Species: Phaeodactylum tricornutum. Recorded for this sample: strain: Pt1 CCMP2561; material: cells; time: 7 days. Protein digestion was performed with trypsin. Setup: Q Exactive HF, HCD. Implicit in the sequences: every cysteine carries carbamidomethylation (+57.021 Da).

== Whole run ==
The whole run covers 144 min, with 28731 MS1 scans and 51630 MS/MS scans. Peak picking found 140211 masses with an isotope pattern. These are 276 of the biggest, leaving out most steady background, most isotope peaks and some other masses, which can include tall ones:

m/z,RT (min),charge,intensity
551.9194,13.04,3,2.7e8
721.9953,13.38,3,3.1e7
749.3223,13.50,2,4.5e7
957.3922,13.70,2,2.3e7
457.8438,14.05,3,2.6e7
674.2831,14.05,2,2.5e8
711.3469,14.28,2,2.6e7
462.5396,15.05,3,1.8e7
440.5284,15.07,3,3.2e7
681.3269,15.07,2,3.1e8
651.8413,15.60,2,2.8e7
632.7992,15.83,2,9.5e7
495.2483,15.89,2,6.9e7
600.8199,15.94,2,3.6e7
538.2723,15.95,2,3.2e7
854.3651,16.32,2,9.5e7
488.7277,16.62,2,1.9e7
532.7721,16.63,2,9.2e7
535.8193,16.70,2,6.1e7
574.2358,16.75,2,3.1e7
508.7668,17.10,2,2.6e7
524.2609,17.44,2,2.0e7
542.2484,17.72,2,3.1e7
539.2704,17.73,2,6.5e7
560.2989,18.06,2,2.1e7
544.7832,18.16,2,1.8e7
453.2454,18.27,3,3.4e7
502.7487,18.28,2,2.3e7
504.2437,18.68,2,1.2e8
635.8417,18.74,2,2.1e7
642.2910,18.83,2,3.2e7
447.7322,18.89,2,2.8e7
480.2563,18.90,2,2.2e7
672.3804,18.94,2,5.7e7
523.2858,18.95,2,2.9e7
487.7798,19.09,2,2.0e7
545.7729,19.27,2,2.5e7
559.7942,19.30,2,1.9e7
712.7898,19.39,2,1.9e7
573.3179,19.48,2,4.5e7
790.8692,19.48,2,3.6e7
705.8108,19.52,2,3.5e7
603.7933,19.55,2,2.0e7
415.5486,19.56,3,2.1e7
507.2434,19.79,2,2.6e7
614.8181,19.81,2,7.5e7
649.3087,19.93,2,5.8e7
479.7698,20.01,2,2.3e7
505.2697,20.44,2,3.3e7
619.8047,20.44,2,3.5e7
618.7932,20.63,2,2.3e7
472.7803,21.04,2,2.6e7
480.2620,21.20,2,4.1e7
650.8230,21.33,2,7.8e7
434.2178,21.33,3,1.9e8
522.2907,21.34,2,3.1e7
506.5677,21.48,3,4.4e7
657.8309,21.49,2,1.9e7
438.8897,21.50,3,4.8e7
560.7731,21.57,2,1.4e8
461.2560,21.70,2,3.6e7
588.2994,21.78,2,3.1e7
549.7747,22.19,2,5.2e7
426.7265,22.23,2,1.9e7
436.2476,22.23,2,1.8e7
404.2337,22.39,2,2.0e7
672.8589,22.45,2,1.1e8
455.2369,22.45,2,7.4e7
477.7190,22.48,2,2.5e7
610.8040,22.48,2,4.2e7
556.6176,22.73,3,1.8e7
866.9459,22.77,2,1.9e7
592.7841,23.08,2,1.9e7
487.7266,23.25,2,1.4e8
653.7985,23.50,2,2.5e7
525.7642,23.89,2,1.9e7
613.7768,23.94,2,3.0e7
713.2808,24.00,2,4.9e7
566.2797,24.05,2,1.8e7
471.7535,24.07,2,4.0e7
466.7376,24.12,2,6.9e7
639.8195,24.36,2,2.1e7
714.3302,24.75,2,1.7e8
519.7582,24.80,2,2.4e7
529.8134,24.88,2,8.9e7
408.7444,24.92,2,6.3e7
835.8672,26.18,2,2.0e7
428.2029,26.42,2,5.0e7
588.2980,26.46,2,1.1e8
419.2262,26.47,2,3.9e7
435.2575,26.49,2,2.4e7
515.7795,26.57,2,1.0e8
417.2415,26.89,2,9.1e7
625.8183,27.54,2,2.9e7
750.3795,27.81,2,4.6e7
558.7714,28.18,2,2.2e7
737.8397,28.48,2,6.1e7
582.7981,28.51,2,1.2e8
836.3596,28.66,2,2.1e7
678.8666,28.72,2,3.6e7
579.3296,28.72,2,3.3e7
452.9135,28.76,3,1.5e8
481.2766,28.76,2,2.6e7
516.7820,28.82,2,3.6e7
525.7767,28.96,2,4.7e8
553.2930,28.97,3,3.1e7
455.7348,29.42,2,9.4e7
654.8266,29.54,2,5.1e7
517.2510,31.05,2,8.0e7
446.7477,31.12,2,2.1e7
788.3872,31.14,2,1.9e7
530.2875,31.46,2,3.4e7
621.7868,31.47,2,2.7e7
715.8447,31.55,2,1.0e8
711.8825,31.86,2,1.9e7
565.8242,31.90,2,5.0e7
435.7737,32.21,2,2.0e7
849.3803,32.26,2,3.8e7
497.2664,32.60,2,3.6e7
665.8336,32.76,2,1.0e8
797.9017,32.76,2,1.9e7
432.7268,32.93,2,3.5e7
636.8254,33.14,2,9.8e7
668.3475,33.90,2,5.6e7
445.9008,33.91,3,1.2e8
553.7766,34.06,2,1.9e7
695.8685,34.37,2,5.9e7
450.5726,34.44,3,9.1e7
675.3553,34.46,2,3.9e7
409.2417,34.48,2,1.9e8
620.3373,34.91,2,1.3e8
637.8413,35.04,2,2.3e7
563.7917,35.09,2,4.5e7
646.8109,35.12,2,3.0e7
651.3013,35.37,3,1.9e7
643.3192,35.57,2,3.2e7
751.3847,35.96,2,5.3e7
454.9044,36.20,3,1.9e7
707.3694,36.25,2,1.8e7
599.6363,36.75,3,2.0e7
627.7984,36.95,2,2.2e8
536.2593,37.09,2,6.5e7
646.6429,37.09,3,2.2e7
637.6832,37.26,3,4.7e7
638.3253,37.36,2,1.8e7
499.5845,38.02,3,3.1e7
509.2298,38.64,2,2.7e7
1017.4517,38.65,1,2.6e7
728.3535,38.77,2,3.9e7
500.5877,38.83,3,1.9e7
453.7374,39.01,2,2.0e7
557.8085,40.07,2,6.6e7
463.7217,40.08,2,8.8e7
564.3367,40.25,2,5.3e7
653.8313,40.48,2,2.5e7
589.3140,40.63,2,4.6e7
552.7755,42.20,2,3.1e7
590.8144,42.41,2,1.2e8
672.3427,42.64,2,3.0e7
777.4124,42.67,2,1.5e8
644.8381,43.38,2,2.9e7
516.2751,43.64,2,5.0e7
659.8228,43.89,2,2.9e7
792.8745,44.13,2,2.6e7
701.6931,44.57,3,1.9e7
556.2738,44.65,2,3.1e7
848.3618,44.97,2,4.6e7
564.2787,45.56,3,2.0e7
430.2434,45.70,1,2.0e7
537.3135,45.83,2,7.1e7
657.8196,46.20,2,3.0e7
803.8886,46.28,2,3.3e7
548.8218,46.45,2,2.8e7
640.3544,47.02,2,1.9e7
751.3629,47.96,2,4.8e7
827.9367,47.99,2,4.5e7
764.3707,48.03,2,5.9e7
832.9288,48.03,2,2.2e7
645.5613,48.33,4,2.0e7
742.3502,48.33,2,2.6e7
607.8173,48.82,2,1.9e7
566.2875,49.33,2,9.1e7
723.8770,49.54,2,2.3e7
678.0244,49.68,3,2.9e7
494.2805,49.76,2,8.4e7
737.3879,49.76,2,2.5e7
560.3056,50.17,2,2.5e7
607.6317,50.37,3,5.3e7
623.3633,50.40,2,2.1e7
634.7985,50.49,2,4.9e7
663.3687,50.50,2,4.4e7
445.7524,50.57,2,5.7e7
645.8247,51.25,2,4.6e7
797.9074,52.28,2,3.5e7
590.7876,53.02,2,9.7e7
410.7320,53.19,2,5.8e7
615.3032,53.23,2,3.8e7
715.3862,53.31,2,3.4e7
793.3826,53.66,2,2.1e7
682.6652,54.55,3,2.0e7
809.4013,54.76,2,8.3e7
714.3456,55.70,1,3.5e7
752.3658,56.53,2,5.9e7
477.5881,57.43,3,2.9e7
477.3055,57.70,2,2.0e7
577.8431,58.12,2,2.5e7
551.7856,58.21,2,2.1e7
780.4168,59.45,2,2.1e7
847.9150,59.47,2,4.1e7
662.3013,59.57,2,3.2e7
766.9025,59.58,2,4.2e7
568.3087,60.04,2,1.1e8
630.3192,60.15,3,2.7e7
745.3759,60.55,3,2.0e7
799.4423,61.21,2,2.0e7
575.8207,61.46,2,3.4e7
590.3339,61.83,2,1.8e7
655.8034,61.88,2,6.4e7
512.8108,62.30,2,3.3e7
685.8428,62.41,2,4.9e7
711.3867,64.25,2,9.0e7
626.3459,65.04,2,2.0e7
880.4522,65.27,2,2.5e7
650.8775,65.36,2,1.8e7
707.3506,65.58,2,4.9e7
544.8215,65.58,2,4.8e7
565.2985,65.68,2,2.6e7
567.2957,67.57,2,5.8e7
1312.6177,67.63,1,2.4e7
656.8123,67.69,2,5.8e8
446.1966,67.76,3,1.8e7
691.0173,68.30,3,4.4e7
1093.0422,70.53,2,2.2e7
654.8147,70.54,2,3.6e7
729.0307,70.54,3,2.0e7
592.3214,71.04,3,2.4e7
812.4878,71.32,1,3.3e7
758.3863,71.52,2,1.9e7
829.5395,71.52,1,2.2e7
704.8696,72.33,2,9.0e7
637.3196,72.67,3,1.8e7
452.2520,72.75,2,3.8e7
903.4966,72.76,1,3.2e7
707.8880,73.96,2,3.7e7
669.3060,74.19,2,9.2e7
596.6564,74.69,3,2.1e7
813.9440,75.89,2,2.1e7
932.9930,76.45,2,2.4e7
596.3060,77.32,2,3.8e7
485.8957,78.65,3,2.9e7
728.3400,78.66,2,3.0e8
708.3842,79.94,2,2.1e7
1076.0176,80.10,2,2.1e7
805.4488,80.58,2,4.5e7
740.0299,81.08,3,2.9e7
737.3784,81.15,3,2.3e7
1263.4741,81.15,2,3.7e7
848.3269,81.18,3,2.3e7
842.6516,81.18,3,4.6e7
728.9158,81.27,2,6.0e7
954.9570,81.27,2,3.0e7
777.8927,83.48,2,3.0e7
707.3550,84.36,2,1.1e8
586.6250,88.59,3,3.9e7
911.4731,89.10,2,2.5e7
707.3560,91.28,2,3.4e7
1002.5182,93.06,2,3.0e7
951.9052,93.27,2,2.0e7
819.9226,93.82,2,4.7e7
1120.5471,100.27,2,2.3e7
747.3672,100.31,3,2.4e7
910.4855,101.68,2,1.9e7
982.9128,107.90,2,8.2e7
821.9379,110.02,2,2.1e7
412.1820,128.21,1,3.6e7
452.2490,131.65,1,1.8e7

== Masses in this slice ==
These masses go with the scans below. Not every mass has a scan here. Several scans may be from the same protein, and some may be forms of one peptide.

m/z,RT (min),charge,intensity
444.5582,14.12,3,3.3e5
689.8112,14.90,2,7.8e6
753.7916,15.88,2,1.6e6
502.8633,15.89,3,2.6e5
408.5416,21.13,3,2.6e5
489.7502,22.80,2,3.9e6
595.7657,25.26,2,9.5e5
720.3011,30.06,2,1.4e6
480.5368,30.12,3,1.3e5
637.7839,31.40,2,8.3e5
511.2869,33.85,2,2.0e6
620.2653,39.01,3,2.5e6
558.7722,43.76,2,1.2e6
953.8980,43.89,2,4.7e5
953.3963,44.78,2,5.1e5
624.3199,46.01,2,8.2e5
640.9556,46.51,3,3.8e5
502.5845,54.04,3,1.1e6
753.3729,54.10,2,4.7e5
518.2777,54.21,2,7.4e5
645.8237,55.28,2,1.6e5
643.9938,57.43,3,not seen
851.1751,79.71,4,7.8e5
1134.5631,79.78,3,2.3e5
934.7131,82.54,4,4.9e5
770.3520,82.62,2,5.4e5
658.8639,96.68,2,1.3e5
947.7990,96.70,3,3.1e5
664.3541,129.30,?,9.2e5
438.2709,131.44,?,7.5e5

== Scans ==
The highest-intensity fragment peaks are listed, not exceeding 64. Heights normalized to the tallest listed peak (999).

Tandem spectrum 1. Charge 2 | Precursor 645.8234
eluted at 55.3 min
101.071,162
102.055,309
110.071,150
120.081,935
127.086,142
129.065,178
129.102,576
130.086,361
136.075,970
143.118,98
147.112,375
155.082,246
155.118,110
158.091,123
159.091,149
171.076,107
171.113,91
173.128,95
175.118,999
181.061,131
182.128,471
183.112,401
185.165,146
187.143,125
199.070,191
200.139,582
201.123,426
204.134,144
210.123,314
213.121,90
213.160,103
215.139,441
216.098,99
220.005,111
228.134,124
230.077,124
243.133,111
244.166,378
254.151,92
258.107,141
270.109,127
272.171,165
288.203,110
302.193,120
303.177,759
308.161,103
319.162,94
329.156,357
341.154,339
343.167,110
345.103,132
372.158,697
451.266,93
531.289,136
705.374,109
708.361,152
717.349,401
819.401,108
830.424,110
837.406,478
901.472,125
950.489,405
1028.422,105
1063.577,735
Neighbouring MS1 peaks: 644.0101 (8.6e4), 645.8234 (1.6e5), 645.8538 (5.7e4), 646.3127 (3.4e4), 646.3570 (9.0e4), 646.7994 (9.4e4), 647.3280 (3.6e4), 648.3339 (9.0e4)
Match: ELM(+15.99)ALADLDQR [probable]
Protein: Uncharacterized protein (PHATRDRAFT_45590, B7FY70)
What each peak is: 175.118 y_1; 303.177 y_2; 372.158 b_3-H2O; 215.139 a_2; 717.349 y_6; 102.055 a_1; 101.071 immonium Q; 531.289 y_4; 901.472 y_8; 158.091 y_1-NH3; 243.133 b_2
Likely interfering peptide: QVLLEQEYIR (2+, m/z 645.86): 228.134 b_2; 288.203 y_2; 451.266 y_3; 708.361 y_5; 837.406 y_6; 950.489 y_7; 1063.577 y_8

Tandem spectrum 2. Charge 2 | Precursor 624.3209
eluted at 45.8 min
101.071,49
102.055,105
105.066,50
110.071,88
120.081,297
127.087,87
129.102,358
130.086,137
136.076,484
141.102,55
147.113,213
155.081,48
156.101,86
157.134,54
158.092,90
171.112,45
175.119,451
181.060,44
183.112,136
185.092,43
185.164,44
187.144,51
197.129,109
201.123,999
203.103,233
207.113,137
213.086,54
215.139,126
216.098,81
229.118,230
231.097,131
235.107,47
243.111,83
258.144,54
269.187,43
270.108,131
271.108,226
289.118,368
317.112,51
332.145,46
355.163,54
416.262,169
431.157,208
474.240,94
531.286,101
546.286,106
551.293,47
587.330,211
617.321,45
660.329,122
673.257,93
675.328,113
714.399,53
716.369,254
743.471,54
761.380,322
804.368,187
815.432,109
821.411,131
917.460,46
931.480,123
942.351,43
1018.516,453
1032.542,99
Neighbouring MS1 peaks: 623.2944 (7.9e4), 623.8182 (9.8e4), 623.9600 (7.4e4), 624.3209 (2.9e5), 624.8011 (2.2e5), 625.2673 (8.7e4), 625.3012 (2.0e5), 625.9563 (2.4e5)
Match: DISGLTEDQLR selected as M+1 [secure]
Protein: Uncharacterized protein (PHATRDRAFT_45590, B7FY70)
What each peak is: 201.123 a_2; 1018.516 y_9; 175.119 y_1; 761.380 y_6; 229.118 b_2; 416.262 y_3; 931.480 y_8; 660.329 y_5; 102.055 immonium E; 531.286 y_4; 158.092 y_1-NH3; 258.144 internal ISG; 355.163 b_4-H2O; 101.071 immonium Q

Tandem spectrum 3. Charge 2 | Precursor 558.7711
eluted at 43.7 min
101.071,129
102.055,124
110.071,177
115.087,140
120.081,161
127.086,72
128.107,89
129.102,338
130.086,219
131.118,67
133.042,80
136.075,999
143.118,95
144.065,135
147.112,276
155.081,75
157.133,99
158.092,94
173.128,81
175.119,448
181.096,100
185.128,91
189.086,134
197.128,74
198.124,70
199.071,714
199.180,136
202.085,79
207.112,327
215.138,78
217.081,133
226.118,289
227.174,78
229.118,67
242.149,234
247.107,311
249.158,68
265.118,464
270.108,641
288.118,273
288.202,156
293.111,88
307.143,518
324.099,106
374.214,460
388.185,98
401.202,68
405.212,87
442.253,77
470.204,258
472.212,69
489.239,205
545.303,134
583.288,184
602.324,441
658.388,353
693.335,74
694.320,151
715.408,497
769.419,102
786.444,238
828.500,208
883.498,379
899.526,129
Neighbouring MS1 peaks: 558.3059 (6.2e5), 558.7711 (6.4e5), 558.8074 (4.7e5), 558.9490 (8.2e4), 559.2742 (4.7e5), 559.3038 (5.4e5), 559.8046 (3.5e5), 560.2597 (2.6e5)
Match: EYLQLYCK [secure]
Protein: TCTP domain-containing protein (PHATR_46897, B5Y447)
What each peak is: 136.075 immonium Y; 307.143 y_2; 265.118 a_2; 129.102 y_1-H2O; 147.112 y_1; 470.204 y_3; 130.086 y_1-NH3; 583.288 y_4; 694.320 y_5-NH3; 101.071 immonium Q; 102.055 a_1; 388.185 b_3-H2O; 293.111 b_2; 405.212 internal YLQ; 133.042 immonium C(cam)
Likely interfering peptide: DTALLIDAQR (2+, m/z 558.31): 175.119 y_1; 217.081 b_2; 288.118 b_3; 374.214 y_3; 401.202 b_4; 489.239 y_4; 602.324 y_5; 715.408 y_6; 899.526 y_8

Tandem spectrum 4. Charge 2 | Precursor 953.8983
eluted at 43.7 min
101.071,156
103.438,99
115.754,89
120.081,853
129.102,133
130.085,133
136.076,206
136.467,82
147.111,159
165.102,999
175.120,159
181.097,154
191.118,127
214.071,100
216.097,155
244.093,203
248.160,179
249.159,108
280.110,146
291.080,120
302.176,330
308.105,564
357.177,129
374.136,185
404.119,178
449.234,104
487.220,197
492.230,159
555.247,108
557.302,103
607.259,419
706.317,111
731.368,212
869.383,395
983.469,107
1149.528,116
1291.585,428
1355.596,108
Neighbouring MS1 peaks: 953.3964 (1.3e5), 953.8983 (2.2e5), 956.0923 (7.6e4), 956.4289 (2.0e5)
Match: FCQDPM(+15.99)EIYVDDETK selected as M+1 [secure]
Protein: RNA helicase (helicase_5, B7GEM2)
What each peak is: 120.081 immonium F; 308.105 b_2; 607.259 y_5; 869.383 y_7; 136.076 immonium Y; 244.093 internal QD; 487.220 internal PM(+15.99)EI; 374.136 internal PM(+15.99)E; 248.160 y_2; 404.119 internal CQD; 147.111 y_1; 492.230 y_4; 101.071 immonium Q; 216.097 internal QD-CO; 280.110 a_2; 129.102 y_1-H2O; 130.085 y_1-NH3; 706.317 y_6; 1355.596 y_11

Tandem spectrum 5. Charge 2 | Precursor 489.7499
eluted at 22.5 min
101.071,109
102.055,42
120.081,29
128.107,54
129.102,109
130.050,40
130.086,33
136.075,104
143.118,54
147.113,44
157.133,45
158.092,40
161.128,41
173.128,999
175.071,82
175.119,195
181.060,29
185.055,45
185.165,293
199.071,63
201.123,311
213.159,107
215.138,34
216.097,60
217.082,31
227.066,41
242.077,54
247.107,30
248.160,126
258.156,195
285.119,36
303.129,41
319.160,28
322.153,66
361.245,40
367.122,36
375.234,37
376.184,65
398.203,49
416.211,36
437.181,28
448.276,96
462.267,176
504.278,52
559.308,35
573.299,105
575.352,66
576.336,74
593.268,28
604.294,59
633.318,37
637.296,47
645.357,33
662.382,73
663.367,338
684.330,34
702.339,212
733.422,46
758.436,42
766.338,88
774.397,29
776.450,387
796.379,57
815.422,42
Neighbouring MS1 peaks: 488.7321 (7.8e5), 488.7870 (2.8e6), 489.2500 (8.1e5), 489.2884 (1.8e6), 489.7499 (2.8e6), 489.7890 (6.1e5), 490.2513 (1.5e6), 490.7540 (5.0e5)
Match: EDASLSSIR selected as M+1 [probable]
Protein: Coatomer subunit delta (PTTT1_LOCUS35330, A0A8J9X741)
What each peak is: 175.119 y_1; 462.267 y_4; 662.382 y_6; 575.352 y_5; 733.422 y_7; 102.055 a_1; 227.066 b_2-H2O; 158.092 y_1-NH3; 375.234 y_3; 416.211 y_8-NH3++; 645.357 y_6-NH3; 217.082 a_2
Likely interfering peptide: DSGIDLGGDK (2+, m/z 488.73): 147.113 y_1; 319.160 y_3; 376.184 y_4; 604.294 y_6; 774.397 y_8

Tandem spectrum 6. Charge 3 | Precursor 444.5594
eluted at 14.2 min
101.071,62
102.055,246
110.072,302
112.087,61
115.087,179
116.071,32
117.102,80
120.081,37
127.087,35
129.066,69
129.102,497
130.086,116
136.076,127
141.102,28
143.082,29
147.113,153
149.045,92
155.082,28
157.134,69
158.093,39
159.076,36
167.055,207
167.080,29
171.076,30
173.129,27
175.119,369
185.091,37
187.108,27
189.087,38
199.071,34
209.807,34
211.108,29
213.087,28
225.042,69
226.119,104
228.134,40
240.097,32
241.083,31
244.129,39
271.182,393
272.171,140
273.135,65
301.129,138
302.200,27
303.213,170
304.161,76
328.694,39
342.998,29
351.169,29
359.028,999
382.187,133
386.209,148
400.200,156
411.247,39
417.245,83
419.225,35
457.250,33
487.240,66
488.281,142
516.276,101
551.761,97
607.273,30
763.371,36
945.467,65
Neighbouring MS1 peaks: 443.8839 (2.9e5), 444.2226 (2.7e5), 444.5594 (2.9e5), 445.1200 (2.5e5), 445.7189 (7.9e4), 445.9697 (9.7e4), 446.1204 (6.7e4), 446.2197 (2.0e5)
Match: AADKAEQEALER selected as M+1 [secure]
Protein: Uncharacterized protein (PHATRDRAFT_45590, B7FY70)
What each peak is: 175.119 y_1; 102.055 immonium E; 115.087 a_2; 386.209 b_4; 488.281 y_4; 417.245 y_3; 304.161 y_2; 945.467 y_8; 101.071 immonium Q; 112.087 immonium R-NH3; 158.093 y_1-NH3; 185.091 b_4-NH3++; 240.097 b_3-H2O; 143.082 b_2

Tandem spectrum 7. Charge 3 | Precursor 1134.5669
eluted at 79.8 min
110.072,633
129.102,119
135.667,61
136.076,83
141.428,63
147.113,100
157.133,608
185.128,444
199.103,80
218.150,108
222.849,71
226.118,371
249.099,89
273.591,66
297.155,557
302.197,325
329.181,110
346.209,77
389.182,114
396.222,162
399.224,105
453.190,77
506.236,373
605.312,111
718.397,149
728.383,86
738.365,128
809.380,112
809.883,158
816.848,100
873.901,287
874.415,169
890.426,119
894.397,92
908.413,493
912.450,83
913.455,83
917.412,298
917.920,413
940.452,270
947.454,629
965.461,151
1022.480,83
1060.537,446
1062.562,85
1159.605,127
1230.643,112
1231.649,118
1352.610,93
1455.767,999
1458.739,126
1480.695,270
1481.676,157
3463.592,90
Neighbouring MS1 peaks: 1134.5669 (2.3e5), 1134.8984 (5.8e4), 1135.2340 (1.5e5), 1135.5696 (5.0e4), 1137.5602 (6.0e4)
Match: AIVDAGFEHPSEVQHESIPQAVLGGDIVCQAK [secure]
Protein: RNA helicase (helicase_5, B7GEM2)
What each peak is: 1455.767 y_14; 110.072 immonium H; 947.454 y_9; 157.133 a_2; 297.155 internal PQA; 908.413 b_17-H2O++; 1060.537 y_10; 185.128 b_2; 917.920 b_17++ isotope; 506.236 y_4; 226.118 internal PQ; 917.412 b_17++; 873.901 b_16++; 940.452 b_9; 1480.695 b_14; 396.222 internal PQAV; 809.883 b_15++ isotope; 965.461 b_18-NH3++; 718.397 y_6; 1159.605 y_11; 890.426 y_8; 129.102 y_1-H2O; 1231.649 y_12 isotope; 1230.643 y_12; 809.380 b_15++; 605.312 y_5; 329.181 y_3-NH3; 218.150 y_2; 399.224 b_4; 147.113 y_1; 728.383 y_14++; 913.455 a_9 isotope; 1022.480 b_19++; 912.450 a_9; 346.209 y_3

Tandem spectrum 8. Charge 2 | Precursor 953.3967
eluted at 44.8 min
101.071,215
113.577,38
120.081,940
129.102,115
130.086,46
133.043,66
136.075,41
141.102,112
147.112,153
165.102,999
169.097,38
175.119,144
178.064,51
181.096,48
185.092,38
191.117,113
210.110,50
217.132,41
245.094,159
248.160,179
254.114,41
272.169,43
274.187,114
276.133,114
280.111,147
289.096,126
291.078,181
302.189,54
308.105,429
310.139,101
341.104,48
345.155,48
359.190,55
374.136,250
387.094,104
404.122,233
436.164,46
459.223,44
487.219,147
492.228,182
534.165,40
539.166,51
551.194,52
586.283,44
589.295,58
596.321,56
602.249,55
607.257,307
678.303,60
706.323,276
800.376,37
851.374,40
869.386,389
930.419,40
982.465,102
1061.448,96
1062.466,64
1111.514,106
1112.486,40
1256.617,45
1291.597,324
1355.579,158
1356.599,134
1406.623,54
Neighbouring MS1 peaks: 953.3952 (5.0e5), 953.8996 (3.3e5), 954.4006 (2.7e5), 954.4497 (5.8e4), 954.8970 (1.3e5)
Match: FCQDPM(+15.99)EIYVDDETK [secure]
Protein: RNA helicase (helicase_5, B7GEM2)
What each peak is: 120.081 immonium F; 308.105 b_2; 869.386 y_7; 1291.597 y_11-CH4SO; 607.257 y_5; 706.323 y_6; 374.136 internal PM(+15.99)E; 404.122 internal CQD; 101.071 immonium Q; 492.228 y_4; 248.160 y_2; 245.094 internal PM(+15.99); 147.112 y_1; 487.219 internal PM(+15.99)EI; 280.111 a_2; 289.096 internal CQ; 129.102 y_1-H2O; 1111.514 y_9; 982.465 y_8; 133.043 immonium C(cam); 678.303 y_11++; 359.190 y_3-H2O; 1406.623 y_12-CH4SO; 551.194 b_4; 436.164 b_3; 130.086 y_1-NH3; 136.075 immonium Y; 851.374 y_7-H2O; 534.165 b_4-NH3

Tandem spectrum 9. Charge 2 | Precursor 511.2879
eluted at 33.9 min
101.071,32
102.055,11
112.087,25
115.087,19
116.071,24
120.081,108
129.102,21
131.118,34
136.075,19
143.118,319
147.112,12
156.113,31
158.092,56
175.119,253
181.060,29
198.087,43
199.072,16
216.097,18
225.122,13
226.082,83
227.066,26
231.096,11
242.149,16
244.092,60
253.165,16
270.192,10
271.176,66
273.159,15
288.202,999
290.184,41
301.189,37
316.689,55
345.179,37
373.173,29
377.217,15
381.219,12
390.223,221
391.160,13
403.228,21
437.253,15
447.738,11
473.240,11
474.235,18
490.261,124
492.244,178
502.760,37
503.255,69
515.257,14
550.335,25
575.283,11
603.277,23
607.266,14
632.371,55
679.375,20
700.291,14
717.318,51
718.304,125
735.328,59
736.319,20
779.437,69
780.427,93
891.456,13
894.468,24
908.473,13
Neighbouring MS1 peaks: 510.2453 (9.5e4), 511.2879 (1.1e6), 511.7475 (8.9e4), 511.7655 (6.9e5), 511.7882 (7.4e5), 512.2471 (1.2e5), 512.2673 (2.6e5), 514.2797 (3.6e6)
Match: IQTELYVR [probable]
Protein: Peptidase C1A papain C-terminal domain-containing protein (PTTT1_LOCUS28111, A0A8J9X7V7)
What each peak is: 175.119 y_1; 780.427 y_6; 158.092 y_1-NH3; 101.071 immonium Q; 112.087 immonium R-NH3; 550.335 y_4; 679.375 y_5; 136.075 immonium Y; 242.149 b_2; 437.253 y_3; 225.122 b_2-NH3; 891.456 y_7-NH3; 908.473 y_7; 102.055 immonium E

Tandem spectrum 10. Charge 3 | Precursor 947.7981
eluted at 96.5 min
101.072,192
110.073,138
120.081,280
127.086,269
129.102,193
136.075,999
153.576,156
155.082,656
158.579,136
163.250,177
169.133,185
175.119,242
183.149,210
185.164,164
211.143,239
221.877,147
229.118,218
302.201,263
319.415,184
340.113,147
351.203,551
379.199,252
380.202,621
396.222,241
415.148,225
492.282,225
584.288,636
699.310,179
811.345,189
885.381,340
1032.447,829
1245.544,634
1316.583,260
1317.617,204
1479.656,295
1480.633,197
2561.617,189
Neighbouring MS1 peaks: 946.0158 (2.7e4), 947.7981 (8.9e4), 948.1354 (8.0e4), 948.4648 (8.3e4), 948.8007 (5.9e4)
Match: GPVAATINAEPIVEYAGGVFGEDGHSQR [probable]
Protein: Peptidase C1A papain C-terminal domain-containing protein (PTTT1_LOCUS28111, A0A8J9X7V7)
What each peak is: 136.075 immonium Y; 1032.447 y_9; 155.082 b_2; 584.288 y_5; 1245.544 y_12; 885.381 y_8; 1479.656 y_14; 120.081 immonium F; 127.086 a_2; 1316.583 y_13; 175.119 y_1; 396.222 b_5; 211.143 internal PI; 229.118 internal VE; 183.149 internal PI-CO; 101.072 immonium Q; 811.345 y_7-NH3; 699.310 y_6; 110.073 immonium H

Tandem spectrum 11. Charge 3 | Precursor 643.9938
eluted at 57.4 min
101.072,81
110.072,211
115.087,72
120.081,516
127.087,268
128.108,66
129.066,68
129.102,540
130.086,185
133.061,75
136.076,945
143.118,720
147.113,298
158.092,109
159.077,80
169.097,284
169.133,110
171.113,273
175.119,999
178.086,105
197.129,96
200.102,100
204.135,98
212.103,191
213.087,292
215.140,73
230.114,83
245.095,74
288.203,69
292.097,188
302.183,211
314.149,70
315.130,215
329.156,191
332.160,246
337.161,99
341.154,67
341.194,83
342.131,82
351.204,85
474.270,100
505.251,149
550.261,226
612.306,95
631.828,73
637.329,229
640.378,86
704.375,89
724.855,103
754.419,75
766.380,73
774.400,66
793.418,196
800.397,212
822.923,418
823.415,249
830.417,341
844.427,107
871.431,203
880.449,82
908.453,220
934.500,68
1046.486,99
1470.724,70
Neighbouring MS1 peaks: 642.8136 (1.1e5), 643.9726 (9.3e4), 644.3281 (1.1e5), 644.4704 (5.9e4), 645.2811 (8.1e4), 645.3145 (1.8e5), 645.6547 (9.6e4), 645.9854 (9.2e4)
Match: GLDPVADRDIINTPYDR [probable]
Protein: Uncharacterized protein (PHATRDRAFT_45590, B7FY70)
What each peak is: 175.119 y_1; 136.076 immonium Y; 143.118 a_2; 822.923 y_14++; 171.113 b_2; 550.261 y_4; 871.431 y_15-H2O++; 158.092 y_1-NH3; 724.855 y_12++; 880.449 y_15++; 631.828 y_10++; 774.400 y_13++

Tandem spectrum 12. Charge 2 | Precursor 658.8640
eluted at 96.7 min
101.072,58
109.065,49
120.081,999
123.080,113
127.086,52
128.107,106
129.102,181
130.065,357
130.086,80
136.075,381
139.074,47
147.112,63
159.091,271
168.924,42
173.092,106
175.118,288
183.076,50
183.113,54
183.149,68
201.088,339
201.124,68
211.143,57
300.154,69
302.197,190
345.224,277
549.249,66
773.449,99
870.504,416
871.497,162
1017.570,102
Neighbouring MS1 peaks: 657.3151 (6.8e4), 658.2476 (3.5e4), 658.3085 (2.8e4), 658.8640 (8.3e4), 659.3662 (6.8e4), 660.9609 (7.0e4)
Match: EAVFPLLSDGLR [secure]
Protein: Uncharacterized protein (PTTT1_LOCUS42411, A0A8J9TJZ8)
What each peak is: 120.081 immonium F; 870.504 y_8; 201.088 b_2; 175.118 y_1; 345.224 y_3; 173.092 a_2; 1017.570 y_9; 773.449 y_7; 300.154 b_3; 201.124 internal LS; 183.149 internal PL-CO; 211.143 internal PL; 183.113 internal LS-H2O; 183.076 b_2-H2O

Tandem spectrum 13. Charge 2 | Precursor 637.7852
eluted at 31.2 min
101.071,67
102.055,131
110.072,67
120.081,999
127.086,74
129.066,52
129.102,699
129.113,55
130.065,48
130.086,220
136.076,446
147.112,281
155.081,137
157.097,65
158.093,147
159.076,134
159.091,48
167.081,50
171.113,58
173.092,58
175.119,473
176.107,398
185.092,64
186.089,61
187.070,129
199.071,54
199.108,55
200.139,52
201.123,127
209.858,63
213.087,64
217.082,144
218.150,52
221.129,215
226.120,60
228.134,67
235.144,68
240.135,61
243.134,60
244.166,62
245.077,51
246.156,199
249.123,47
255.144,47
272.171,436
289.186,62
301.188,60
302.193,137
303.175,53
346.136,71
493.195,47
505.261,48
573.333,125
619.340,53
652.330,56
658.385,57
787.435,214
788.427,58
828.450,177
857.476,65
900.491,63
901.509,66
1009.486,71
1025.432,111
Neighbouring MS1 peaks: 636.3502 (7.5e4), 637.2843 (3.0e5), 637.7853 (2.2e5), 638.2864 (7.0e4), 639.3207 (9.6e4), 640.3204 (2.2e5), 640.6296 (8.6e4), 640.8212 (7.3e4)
Match: FTDEEFSEAAK selected as M+1 [secure]
Protein: Uncharacterized protein (PHATRDRAFT_45590, B7FY70)
What each peak is: 120.081 immonium F; 129.102 y_1-H2O; 147.112 y_1; 130.086 y_1-NH3; 221.129 a_2; 102.055 immonium E; 201.123 y_2-NH3; 1025.432 y_9; 346.136 b_3-H2O; 289.186 y_3; 652.330 y_6; 200.139 y_2-H2O; 218.150 y_2; 505.261 y_5; 249.123 b_2; 493.195 b_4

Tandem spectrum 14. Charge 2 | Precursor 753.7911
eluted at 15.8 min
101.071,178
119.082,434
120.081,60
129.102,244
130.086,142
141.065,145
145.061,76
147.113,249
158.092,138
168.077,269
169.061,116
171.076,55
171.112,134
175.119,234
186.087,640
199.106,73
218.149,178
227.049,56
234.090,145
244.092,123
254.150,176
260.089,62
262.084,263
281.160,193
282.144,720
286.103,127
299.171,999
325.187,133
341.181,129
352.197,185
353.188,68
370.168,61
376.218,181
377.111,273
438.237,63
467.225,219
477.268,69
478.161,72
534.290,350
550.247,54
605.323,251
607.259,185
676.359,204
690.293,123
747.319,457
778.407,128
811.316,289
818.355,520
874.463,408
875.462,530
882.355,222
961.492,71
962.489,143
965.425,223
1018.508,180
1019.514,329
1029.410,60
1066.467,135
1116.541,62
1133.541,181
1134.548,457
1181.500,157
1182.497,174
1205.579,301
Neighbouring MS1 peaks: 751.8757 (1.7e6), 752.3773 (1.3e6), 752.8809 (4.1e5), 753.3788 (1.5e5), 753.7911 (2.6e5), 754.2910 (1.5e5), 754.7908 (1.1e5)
Match: TCDTFAGM(+15.99)GGACSR [probable]
Protein: Peptidase C1A papain C-terminal domain-containing protein (PTTT1_LOCUS28111, A0A8J9X7V7)
What each peak is: 818.355 y_9-CH4SO; 747.319 y_8-CH4SO; 811.316 y_8; 377.111 b_3; 262.084 b_2; 175.119 y_1; 965.425 y_10-CH4SO; 882.355 y_9; 607.259 y_6; 1182.497 y_12-CH4SO isotope; 1181.500 y_12-CH4SO; 234.090 a_2; 158.092 y_1-NH3; 1066.467 y_11-CH4SO; 690.293 y_7-CH4SO; 478.161 b_4; 120.081 immonium F; 1029.410 y_10; 550.247 y_5

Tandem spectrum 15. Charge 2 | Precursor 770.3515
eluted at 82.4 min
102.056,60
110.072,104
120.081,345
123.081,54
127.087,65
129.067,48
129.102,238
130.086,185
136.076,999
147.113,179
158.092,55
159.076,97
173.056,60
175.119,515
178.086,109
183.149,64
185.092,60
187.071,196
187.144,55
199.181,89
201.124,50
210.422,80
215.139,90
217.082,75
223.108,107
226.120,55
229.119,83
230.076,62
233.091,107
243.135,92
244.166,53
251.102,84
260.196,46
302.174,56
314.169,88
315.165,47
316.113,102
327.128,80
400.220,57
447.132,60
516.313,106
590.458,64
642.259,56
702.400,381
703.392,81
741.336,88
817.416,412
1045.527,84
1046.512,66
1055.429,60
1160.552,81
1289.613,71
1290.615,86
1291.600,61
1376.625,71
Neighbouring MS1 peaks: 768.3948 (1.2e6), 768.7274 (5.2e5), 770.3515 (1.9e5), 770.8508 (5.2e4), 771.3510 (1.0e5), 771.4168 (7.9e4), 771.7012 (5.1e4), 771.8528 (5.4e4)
Match: YSEDDIDWVLER [secure]
Protein: Uncharacterized protein (PHATRDRAFT_45590, B7FY70)
What each peak is: 136.076 immonium Y; 175.119 y_1; 817.416 y_6; 702.400 y_5; 233.091 b_2-H2O; 223.108 a_2; 516.313 y_4; 243.135 internal LE; 215.139 internal LE-CO; 1290.615 y_10 isotope; 251.102 b_2; 1045.527 y_8; 229.119 internal DI; 1160.552 y_9; 217.082 internal SE; 1289.613 y_10; 1376.625 y_11; 102.056 immonium E; 447.132 internal SEDD; 400.220 y_3-NH3; 158.092 y_1-NH3; 201.124 internal DI-CO

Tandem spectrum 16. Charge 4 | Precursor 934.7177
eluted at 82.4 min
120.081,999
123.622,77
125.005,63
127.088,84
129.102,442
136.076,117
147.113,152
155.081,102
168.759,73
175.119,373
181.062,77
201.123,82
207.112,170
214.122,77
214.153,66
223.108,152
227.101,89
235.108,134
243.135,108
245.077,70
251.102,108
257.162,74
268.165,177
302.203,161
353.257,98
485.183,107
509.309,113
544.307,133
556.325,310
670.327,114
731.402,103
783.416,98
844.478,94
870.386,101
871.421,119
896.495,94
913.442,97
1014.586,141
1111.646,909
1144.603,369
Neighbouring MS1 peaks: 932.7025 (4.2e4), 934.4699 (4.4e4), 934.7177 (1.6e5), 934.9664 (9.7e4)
Match: FSGDEM(+15.99)LSDAFKPVPVKDEDGNEVPGLIQIQSQK selected as M+2 [uncertain]
Protein: TCTP domain-containing protein (PHATR_46897, B5Y447), if the peptide is right
What each peak is: 120.081 immonium F; 1111.646 y_10; 129.102 y_1-H2O; 556.325 y_10++; 268.165 internal PGL; 207.112 a_2; 147.113 y_1; 1014.586 y_9; 235.108 b_2; 509.309 internal PGLIQ; 731.402 y_6; 155.081 internal PG; 844.478 y_7; 127.088 internal PG-CO; 201.123 internal LS; 257.162 y_2-H2O; 245.077 internal DE

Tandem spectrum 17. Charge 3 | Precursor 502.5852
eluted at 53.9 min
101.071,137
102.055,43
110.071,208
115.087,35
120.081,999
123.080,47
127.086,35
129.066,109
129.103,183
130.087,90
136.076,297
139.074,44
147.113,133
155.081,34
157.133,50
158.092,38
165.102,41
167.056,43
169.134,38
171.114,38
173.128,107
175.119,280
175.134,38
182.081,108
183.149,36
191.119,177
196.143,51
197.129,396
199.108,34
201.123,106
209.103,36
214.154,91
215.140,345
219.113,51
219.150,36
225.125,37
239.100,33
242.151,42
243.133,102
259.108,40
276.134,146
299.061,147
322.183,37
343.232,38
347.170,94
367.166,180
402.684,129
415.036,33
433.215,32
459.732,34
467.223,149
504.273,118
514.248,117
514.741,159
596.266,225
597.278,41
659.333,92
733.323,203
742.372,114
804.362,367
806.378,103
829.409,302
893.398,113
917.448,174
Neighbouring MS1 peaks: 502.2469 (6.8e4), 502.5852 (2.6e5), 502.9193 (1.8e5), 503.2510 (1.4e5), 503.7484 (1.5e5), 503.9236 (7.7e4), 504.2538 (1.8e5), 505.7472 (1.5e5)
Match: ELAFQIAHEYER [secure]
Protein: RNA helicase (helicase_5, B7GEM2)
What each peak is: 120.081 immonium F; 804.362 y_6; 215.140 a_2; 136.076 immonium Y; 175.119 y_1; 596.266 y_4; 110.071 immonium H; 733.323 y_5; 367.166 y_5++; 191.119 internal AF-CO; 917.448 y_7; 514.741 y_8-NH3++; 467.223 y_3; 276.134 internal FQ; 101.071 immonium Q; 402.684 y_6++; 514.248 y_8-H2O++; 243.133 b_2; 347.170 internal AFQ; 214.154 internal QI-CO; 219.113 internal AF; 102.055 a_1; 242.151 internal QI; 158.092 y_1-NH3; 225.125 b_2-H2O; 209.103 internal AH

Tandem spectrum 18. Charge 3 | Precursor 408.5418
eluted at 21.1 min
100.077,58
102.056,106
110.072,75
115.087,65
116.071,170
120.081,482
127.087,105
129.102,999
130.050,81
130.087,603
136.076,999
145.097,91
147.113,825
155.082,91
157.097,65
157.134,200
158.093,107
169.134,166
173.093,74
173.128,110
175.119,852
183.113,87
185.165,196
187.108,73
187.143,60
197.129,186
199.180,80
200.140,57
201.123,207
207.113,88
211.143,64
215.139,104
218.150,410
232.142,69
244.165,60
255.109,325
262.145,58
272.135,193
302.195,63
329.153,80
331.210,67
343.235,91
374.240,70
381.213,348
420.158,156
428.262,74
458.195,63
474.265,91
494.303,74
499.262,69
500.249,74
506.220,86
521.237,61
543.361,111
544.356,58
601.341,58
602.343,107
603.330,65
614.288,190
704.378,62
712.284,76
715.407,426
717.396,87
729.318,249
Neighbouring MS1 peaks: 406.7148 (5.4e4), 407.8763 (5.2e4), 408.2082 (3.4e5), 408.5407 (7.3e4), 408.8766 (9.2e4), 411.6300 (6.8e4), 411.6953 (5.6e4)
Match: DRLNDDLYAK selected as M+1 [secure]
Protein: Methionine aminopeptidase (PTTT1_LOCUS1170, A0A8J9T464)
What each peak is: 129.102 y_1-H2O; 136.076 immonium Y; 147.113 y_1; 130.087 y_1-NH3; 218.150 y_2; 381.213 y_3; 255.109 b_2-NH3; 729.318 b_6; 201.123 y_2-NH3; 272.135 b_2; 614.288 b_5; 712.284 b_6-NH3; 499.262 b_4; 200.140 y_2-H2O

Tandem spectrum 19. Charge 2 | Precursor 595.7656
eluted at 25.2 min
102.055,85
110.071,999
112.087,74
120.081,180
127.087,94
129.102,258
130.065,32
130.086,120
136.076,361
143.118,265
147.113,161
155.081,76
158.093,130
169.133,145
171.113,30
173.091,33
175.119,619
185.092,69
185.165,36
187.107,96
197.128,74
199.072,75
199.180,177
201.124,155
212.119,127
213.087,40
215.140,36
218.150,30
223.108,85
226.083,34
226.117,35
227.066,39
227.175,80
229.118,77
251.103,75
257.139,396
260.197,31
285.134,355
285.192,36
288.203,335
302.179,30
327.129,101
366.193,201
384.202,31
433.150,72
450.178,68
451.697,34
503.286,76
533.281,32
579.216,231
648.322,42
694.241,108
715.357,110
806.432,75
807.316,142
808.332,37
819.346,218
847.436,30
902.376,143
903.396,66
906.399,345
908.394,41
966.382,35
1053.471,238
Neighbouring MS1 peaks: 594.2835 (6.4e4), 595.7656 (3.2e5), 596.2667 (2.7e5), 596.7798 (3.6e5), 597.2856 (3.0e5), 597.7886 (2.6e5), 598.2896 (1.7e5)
Match: HFVLDECDR [secure]
Protein: RNA helicase (helicase_5, B7GEM2)
What each peak is: 110.071 immonium H; 175.119 y_1; 257.139 a_2; 285.134 b_2; 906.399 y_7; 1053.471 y_8; 579.216 y_4; 366.193 b_3-H2O; 120.081 immonium F; 201.124 internal LD-CO; 807.316 y_6; 158.093 y_1-NH3; 694.241 y_5; 102.055 immonium E; 229.118 internal LD; 112.087 immonium R-NH3; 433.150 y_3-NH3; 450.178 y_3; 384.202 b_3

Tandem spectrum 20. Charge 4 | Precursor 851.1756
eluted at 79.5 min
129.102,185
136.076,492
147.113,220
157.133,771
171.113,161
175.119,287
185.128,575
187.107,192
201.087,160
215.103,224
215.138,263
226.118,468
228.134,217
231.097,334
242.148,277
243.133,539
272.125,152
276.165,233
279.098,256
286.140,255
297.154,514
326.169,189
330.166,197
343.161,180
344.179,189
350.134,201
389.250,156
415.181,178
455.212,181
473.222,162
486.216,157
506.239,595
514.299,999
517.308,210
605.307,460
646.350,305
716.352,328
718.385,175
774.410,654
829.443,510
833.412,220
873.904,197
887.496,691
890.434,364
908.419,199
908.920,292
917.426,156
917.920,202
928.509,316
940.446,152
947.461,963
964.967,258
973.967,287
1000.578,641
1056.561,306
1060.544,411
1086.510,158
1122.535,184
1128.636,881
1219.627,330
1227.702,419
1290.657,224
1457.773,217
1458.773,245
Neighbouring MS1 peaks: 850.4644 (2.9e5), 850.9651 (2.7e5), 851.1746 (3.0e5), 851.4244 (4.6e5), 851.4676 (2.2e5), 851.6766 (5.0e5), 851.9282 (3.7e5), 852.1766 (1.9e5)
Same neutral mass as scan 7, in a different charge state and at about the same time. The peaks in common include that scan's b_17++, y_1, y_4, y_5, y_6, y_8, y_9 and y_10.
Match: AIVDAGFEHPSEVQHESIPQAVLGGDIVCQAK [probable]
Protein: RNA helicase (helicase_5, B7GEM2)
What each peak is: 947.461 y_9; 157.133 a_2; 506.239 y_4; 185.128 b_2; 297.154 internal PQA; 605.307 y_5; 1060.544 y_10; 890.434 y_8; 908.920 b_17-NH3++; 973.967 b_18++; 964.967 b_18-H2O++; 286.140 internal VDA; 147.113 y_1; 833.412 y_7; 228.134 internal LGG; 917.920 b_17++ isotope; 908.419 b_17-H2O++; 873.904 b_16++; 330.166 internal ESI; 129.102 y_1-H2O; 343.161 internal VDAG; 718.385 y_6; 1086.510 b_20++; 917.426 b_17++; 940.446 b_9
Likely interfering peptide: LETEVQLLQEQITR (2+, m/z 850.47): 175.119 y_1; 243.133 b_2; 276.165 y_2; 344.179 b_3; 389.250 y_3; 473.222 b_4; 517.308 y_4; 646.350 y_5; 774.410 y_6; 887.496 y_7; 1000.578 y_8; 1128.636 y_9; 1227.702 y_10

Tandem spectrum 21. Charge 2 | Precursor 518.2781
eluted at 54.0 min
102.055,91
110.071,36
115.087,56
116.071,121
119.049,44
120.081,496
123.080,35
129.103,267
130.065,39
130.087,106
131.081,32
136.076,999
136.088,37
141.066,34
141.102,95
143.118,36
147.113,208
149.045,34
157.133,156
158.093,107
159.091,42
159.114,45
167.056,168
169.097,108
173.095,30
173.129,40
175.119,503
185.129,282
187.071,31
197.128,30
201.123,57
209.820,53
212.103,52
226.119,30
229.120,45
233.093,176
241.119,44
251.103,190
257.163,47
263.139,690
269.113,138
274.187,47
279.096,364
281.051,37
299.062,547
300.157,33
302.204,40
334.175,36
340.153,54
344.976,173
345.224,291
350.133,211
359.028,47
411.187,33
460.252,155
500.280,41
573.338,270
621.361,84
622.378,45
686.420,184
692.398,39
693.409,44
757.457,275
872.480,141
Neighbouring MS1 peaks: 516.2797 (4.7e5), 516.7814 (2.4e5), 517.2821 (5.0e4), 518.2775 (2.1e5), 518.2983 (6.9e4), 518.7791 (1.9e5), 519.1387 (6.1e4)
Match: YDALLDAVR [secure]
Protein: Methionine aminopeptidase (PTTT1_LOCUS1170, A0A8J9T464)
What each peak is: 136.076 immonium Y; 175.119 y_1; 279.096 b_2; 345.224 y_3; 185.129 internal AL; 757.457 y_7; 573.338 y_5; 350.133 b_3; 251.103 a_2; 686.420 y_6; 157.133 internal AL-CO; 460.252 y_4; 872.480 y_8; 158.093 y_1-NH3; 201.123 internal LD-CO; 274.187 y_2; 257.163 y_2-NH3; 229.120 internal LD; 300.157 internal DAL; 187.071 internal DA

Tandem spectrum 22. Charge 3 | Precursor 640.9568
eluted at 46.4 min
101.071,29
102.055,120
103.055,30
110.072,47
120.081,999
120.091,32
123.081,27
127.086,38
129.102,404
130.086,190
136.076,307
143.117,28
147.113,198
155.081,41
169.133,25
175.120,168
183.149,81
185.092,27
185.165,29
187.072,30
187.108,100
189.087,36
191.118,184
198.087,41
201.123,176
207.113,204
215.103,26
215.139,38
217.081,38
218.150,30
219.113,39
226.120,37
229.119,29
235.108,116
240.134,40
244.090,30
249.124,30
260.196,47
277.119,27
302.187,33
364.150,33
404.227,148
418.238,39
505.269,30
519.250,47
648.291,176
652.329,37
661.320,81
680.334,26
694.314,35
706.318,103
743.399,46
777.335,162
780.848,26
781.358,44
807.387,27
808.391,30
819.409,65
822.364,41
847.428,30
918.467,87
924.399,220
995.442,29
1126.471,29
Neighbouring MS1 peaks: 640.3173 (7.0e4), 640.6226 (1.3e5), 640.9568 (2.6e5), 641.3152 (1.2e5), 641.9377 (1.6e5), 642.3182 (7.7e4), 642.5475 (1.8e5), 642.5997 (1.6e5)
Match: FADGEKFTDEEFSEAAK [probable]
Protein: Uncharacterized protein (PHATRDRAFT_45590, B7FY70)
What each peak is: 120.081 immonium F; 129.102 y_1-H2O; 147.113 y_1; 130.086 y_1-NH3; 191.118 a_2; 648.291 b_6; 201.123 y_2-NH3; 102.055 immonium E; 781.358 y_7; 219.113 b_2; 652.329 y_6; 364.150 internal FTD; 505.269 y_5; 244.090 internal ADG; 218.150 y_2; 1126.471 y_10

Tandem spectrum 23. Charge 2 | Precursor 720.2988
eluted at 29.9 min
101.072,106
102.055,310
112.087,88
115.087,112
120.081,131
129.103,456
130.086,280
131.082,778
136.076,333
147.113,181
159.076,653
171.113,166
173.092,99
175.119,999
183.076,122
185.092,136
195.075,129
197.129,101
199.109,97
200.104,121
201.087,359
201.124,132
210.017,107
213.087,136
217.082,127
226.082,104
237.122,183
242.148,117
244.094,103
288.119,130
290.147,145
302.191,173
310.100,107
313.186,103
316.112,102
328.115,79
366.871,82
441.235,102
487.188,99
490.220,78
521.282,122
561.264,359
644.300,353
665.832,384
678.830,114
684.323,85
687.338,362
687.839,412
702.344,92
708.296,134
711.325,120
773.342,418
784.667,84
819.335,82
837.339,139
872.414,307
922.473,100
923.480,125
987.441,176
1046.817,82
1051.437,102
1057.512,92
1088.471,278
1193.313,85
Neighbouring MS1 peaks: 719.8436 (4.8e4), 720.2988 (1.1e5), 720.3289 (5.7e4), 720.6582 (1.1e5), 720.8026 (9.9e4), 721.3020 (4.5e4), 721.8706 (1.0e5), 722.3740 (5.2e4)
Match: SAETDVEM(+15.99)AAEDR [secure]
Protein: Uncharacterized protein (PHATRDRAFT_45590, B7FY70)
What each peak is: 175.119 y_1; 131.082 a_2; 159.076 b_2; 773.342 y_7-CH4SO; 561.264 y_5; 644.300 y_6-CH4SO; 102.055 immonium E; 872.414 y_8-CH4SO; 987.441 y_9-CH4SO; 290.147 y_2; 837.339 y_7; 708.296 y_6; 288.119 b_3; 316.112 internal AED; 1051.437 y_9; 112.087 immonium R-NH3; 819.335 y_7-H2O

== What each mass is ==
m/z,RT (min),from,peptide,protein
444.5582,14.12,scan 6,AADKAEQEALER selected as M+1,Uncharacterized protein (B7FY70)
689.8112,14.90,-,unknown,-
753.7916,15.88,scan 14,TCDTFAGM(+15.99)GGACSR,Peptidase C1A papain C-terminal domain-containing protein (A0A8J9X7V7)
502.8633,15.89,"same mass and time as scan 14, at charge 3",TCDTFAGM(+15.99)GGACSR,Peptidase C1A papain C-terminal domain-containing protein (A0A8J9X7V7)
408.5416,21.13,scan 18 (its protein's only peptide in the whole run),DRLNDDLYAK selected as M+1,Methionine aminopeptidase (A0A8J9T464) (rests on one peptide)
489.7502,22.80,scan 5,EDASLSSIR selected as M+1,Coatomer subunit delta (A0A8J9X741)
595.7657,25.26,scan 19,HFVLDECDR,RNA helicase (B7GEM2)
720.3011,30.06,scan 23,SAETDVEM(+15.99)AAEDR,Uncharacterized protein (B7FY70)
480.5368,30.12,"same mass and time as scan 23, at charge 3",SAETDVEM(+15.99)AAEDR,Uncharacterized protein (B7FY70)
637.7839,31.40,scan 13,FTDEEFSEAAK selected as M+1,Uncharacterized protein (B7FY70)
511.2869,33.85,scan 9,IQTELYVR,Peptidase C1A papain C-terminal domain-containing protein (A0A8J9X7V7)
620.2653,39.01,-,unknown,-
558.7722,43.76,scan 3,EYLQLYCK,TCTP domain-containing protein (B5Y447)
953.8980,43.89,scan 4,FCQDPM(+15.99)EIYVDDETK selected as M+1,RNA helicase (B7GEM2)
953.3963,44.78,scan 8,FCQDPM(+15.99)EIYVDDETK,RNA helicase (B7GEM2)
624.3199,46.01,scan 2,DISGLTEDQLR selected as M+1,Uncharacterized protein (B7FY70)
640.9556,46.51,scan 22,FADGEKFTDEEFSEAAK,Uncharacterized protein (B7FY70)
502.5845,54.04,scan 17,ELAFQIAHEYER,RNA helicase (B7GEM2)
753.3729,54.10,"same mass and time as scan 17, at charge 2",ELAFQIAHEYER,RNA helicase (B7GEM2)
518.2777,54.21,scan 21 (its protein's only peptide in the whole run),YDALLDAVR,Methionine aminopeptidase (A0A8J9T464) (rests on one peptide)
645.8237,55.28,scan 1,ELM(+15.99)ALADLDQR,Uncharacterized protein (B7FY70)
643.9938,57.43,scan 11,GLDPVADRDIINTPYDR,Uncharacterized protein (B7FY70)
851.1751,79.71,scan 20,AIVDAGFEHPSEVQHESIPQAVLGGDIVCQAK,RNA helicase (B7GEM2)
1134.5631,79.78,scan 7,AIVDAGFEHPSEVQHESIPQAVLGGDIVCQAK,RNA helicase (B7GEM2)
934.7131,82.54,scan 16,FSGDEM(+15.99)LSDAFKPVPVKDEDGNEVPGLIQIQSQK selected as M+2 (uncertain),"TCTP domain-containing protein (B5Y447), if the peptide is right"
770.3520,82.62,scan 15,YSEDDIDWVLER,Uncharacterized protein (B7FY70)
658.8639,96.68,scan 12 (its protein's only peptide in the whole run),EAVFPLLSDGLR,Uncharacterized protein (A0A8J9TJZ8) (rests on one peptide)
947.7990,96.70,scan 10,GPVAATINAEPIVEYAGGVFGEDGHSQR,Peptidase C1A papain C-terminal domain-containing protein (A0A8J9X7V7)
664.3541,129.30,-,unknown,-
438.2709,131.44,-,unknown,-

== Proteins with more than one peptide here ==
- Scans 1, 2, 6, 11, 13, 15, 22 and 23: 8 peptides of Uncharacterized protein (PHATRDRAFT_45590, B7FY70). These scans cover residues 221-232, 542-554, 580-596, 598-609 and 666-704 of its 713 residues.
- Scans 4, 7, 8, 17, 19 and 20: 4 peptides of RNA helicase (helicase_5, B7GEM2). These scans cover residues 59-90, 126-137, 194-202 and 244-258 of its 428 residues.
- Scans 9, 10 and 14: 3 peptides of Peptidase C1A papain C-terminal domain-containing protein (PTTT1_LOCUS28111, A0A8J9X7V7). These scans cover residues 126-139 and 164-199 of its 256 residues.
- Scans 18 and 21: 2 peptides of Methionine aminopeptidase (PTTT1_LOCUS1170, A0A8J9T464). These scans cover residues 46-55 and 160-168 of its 379 residues.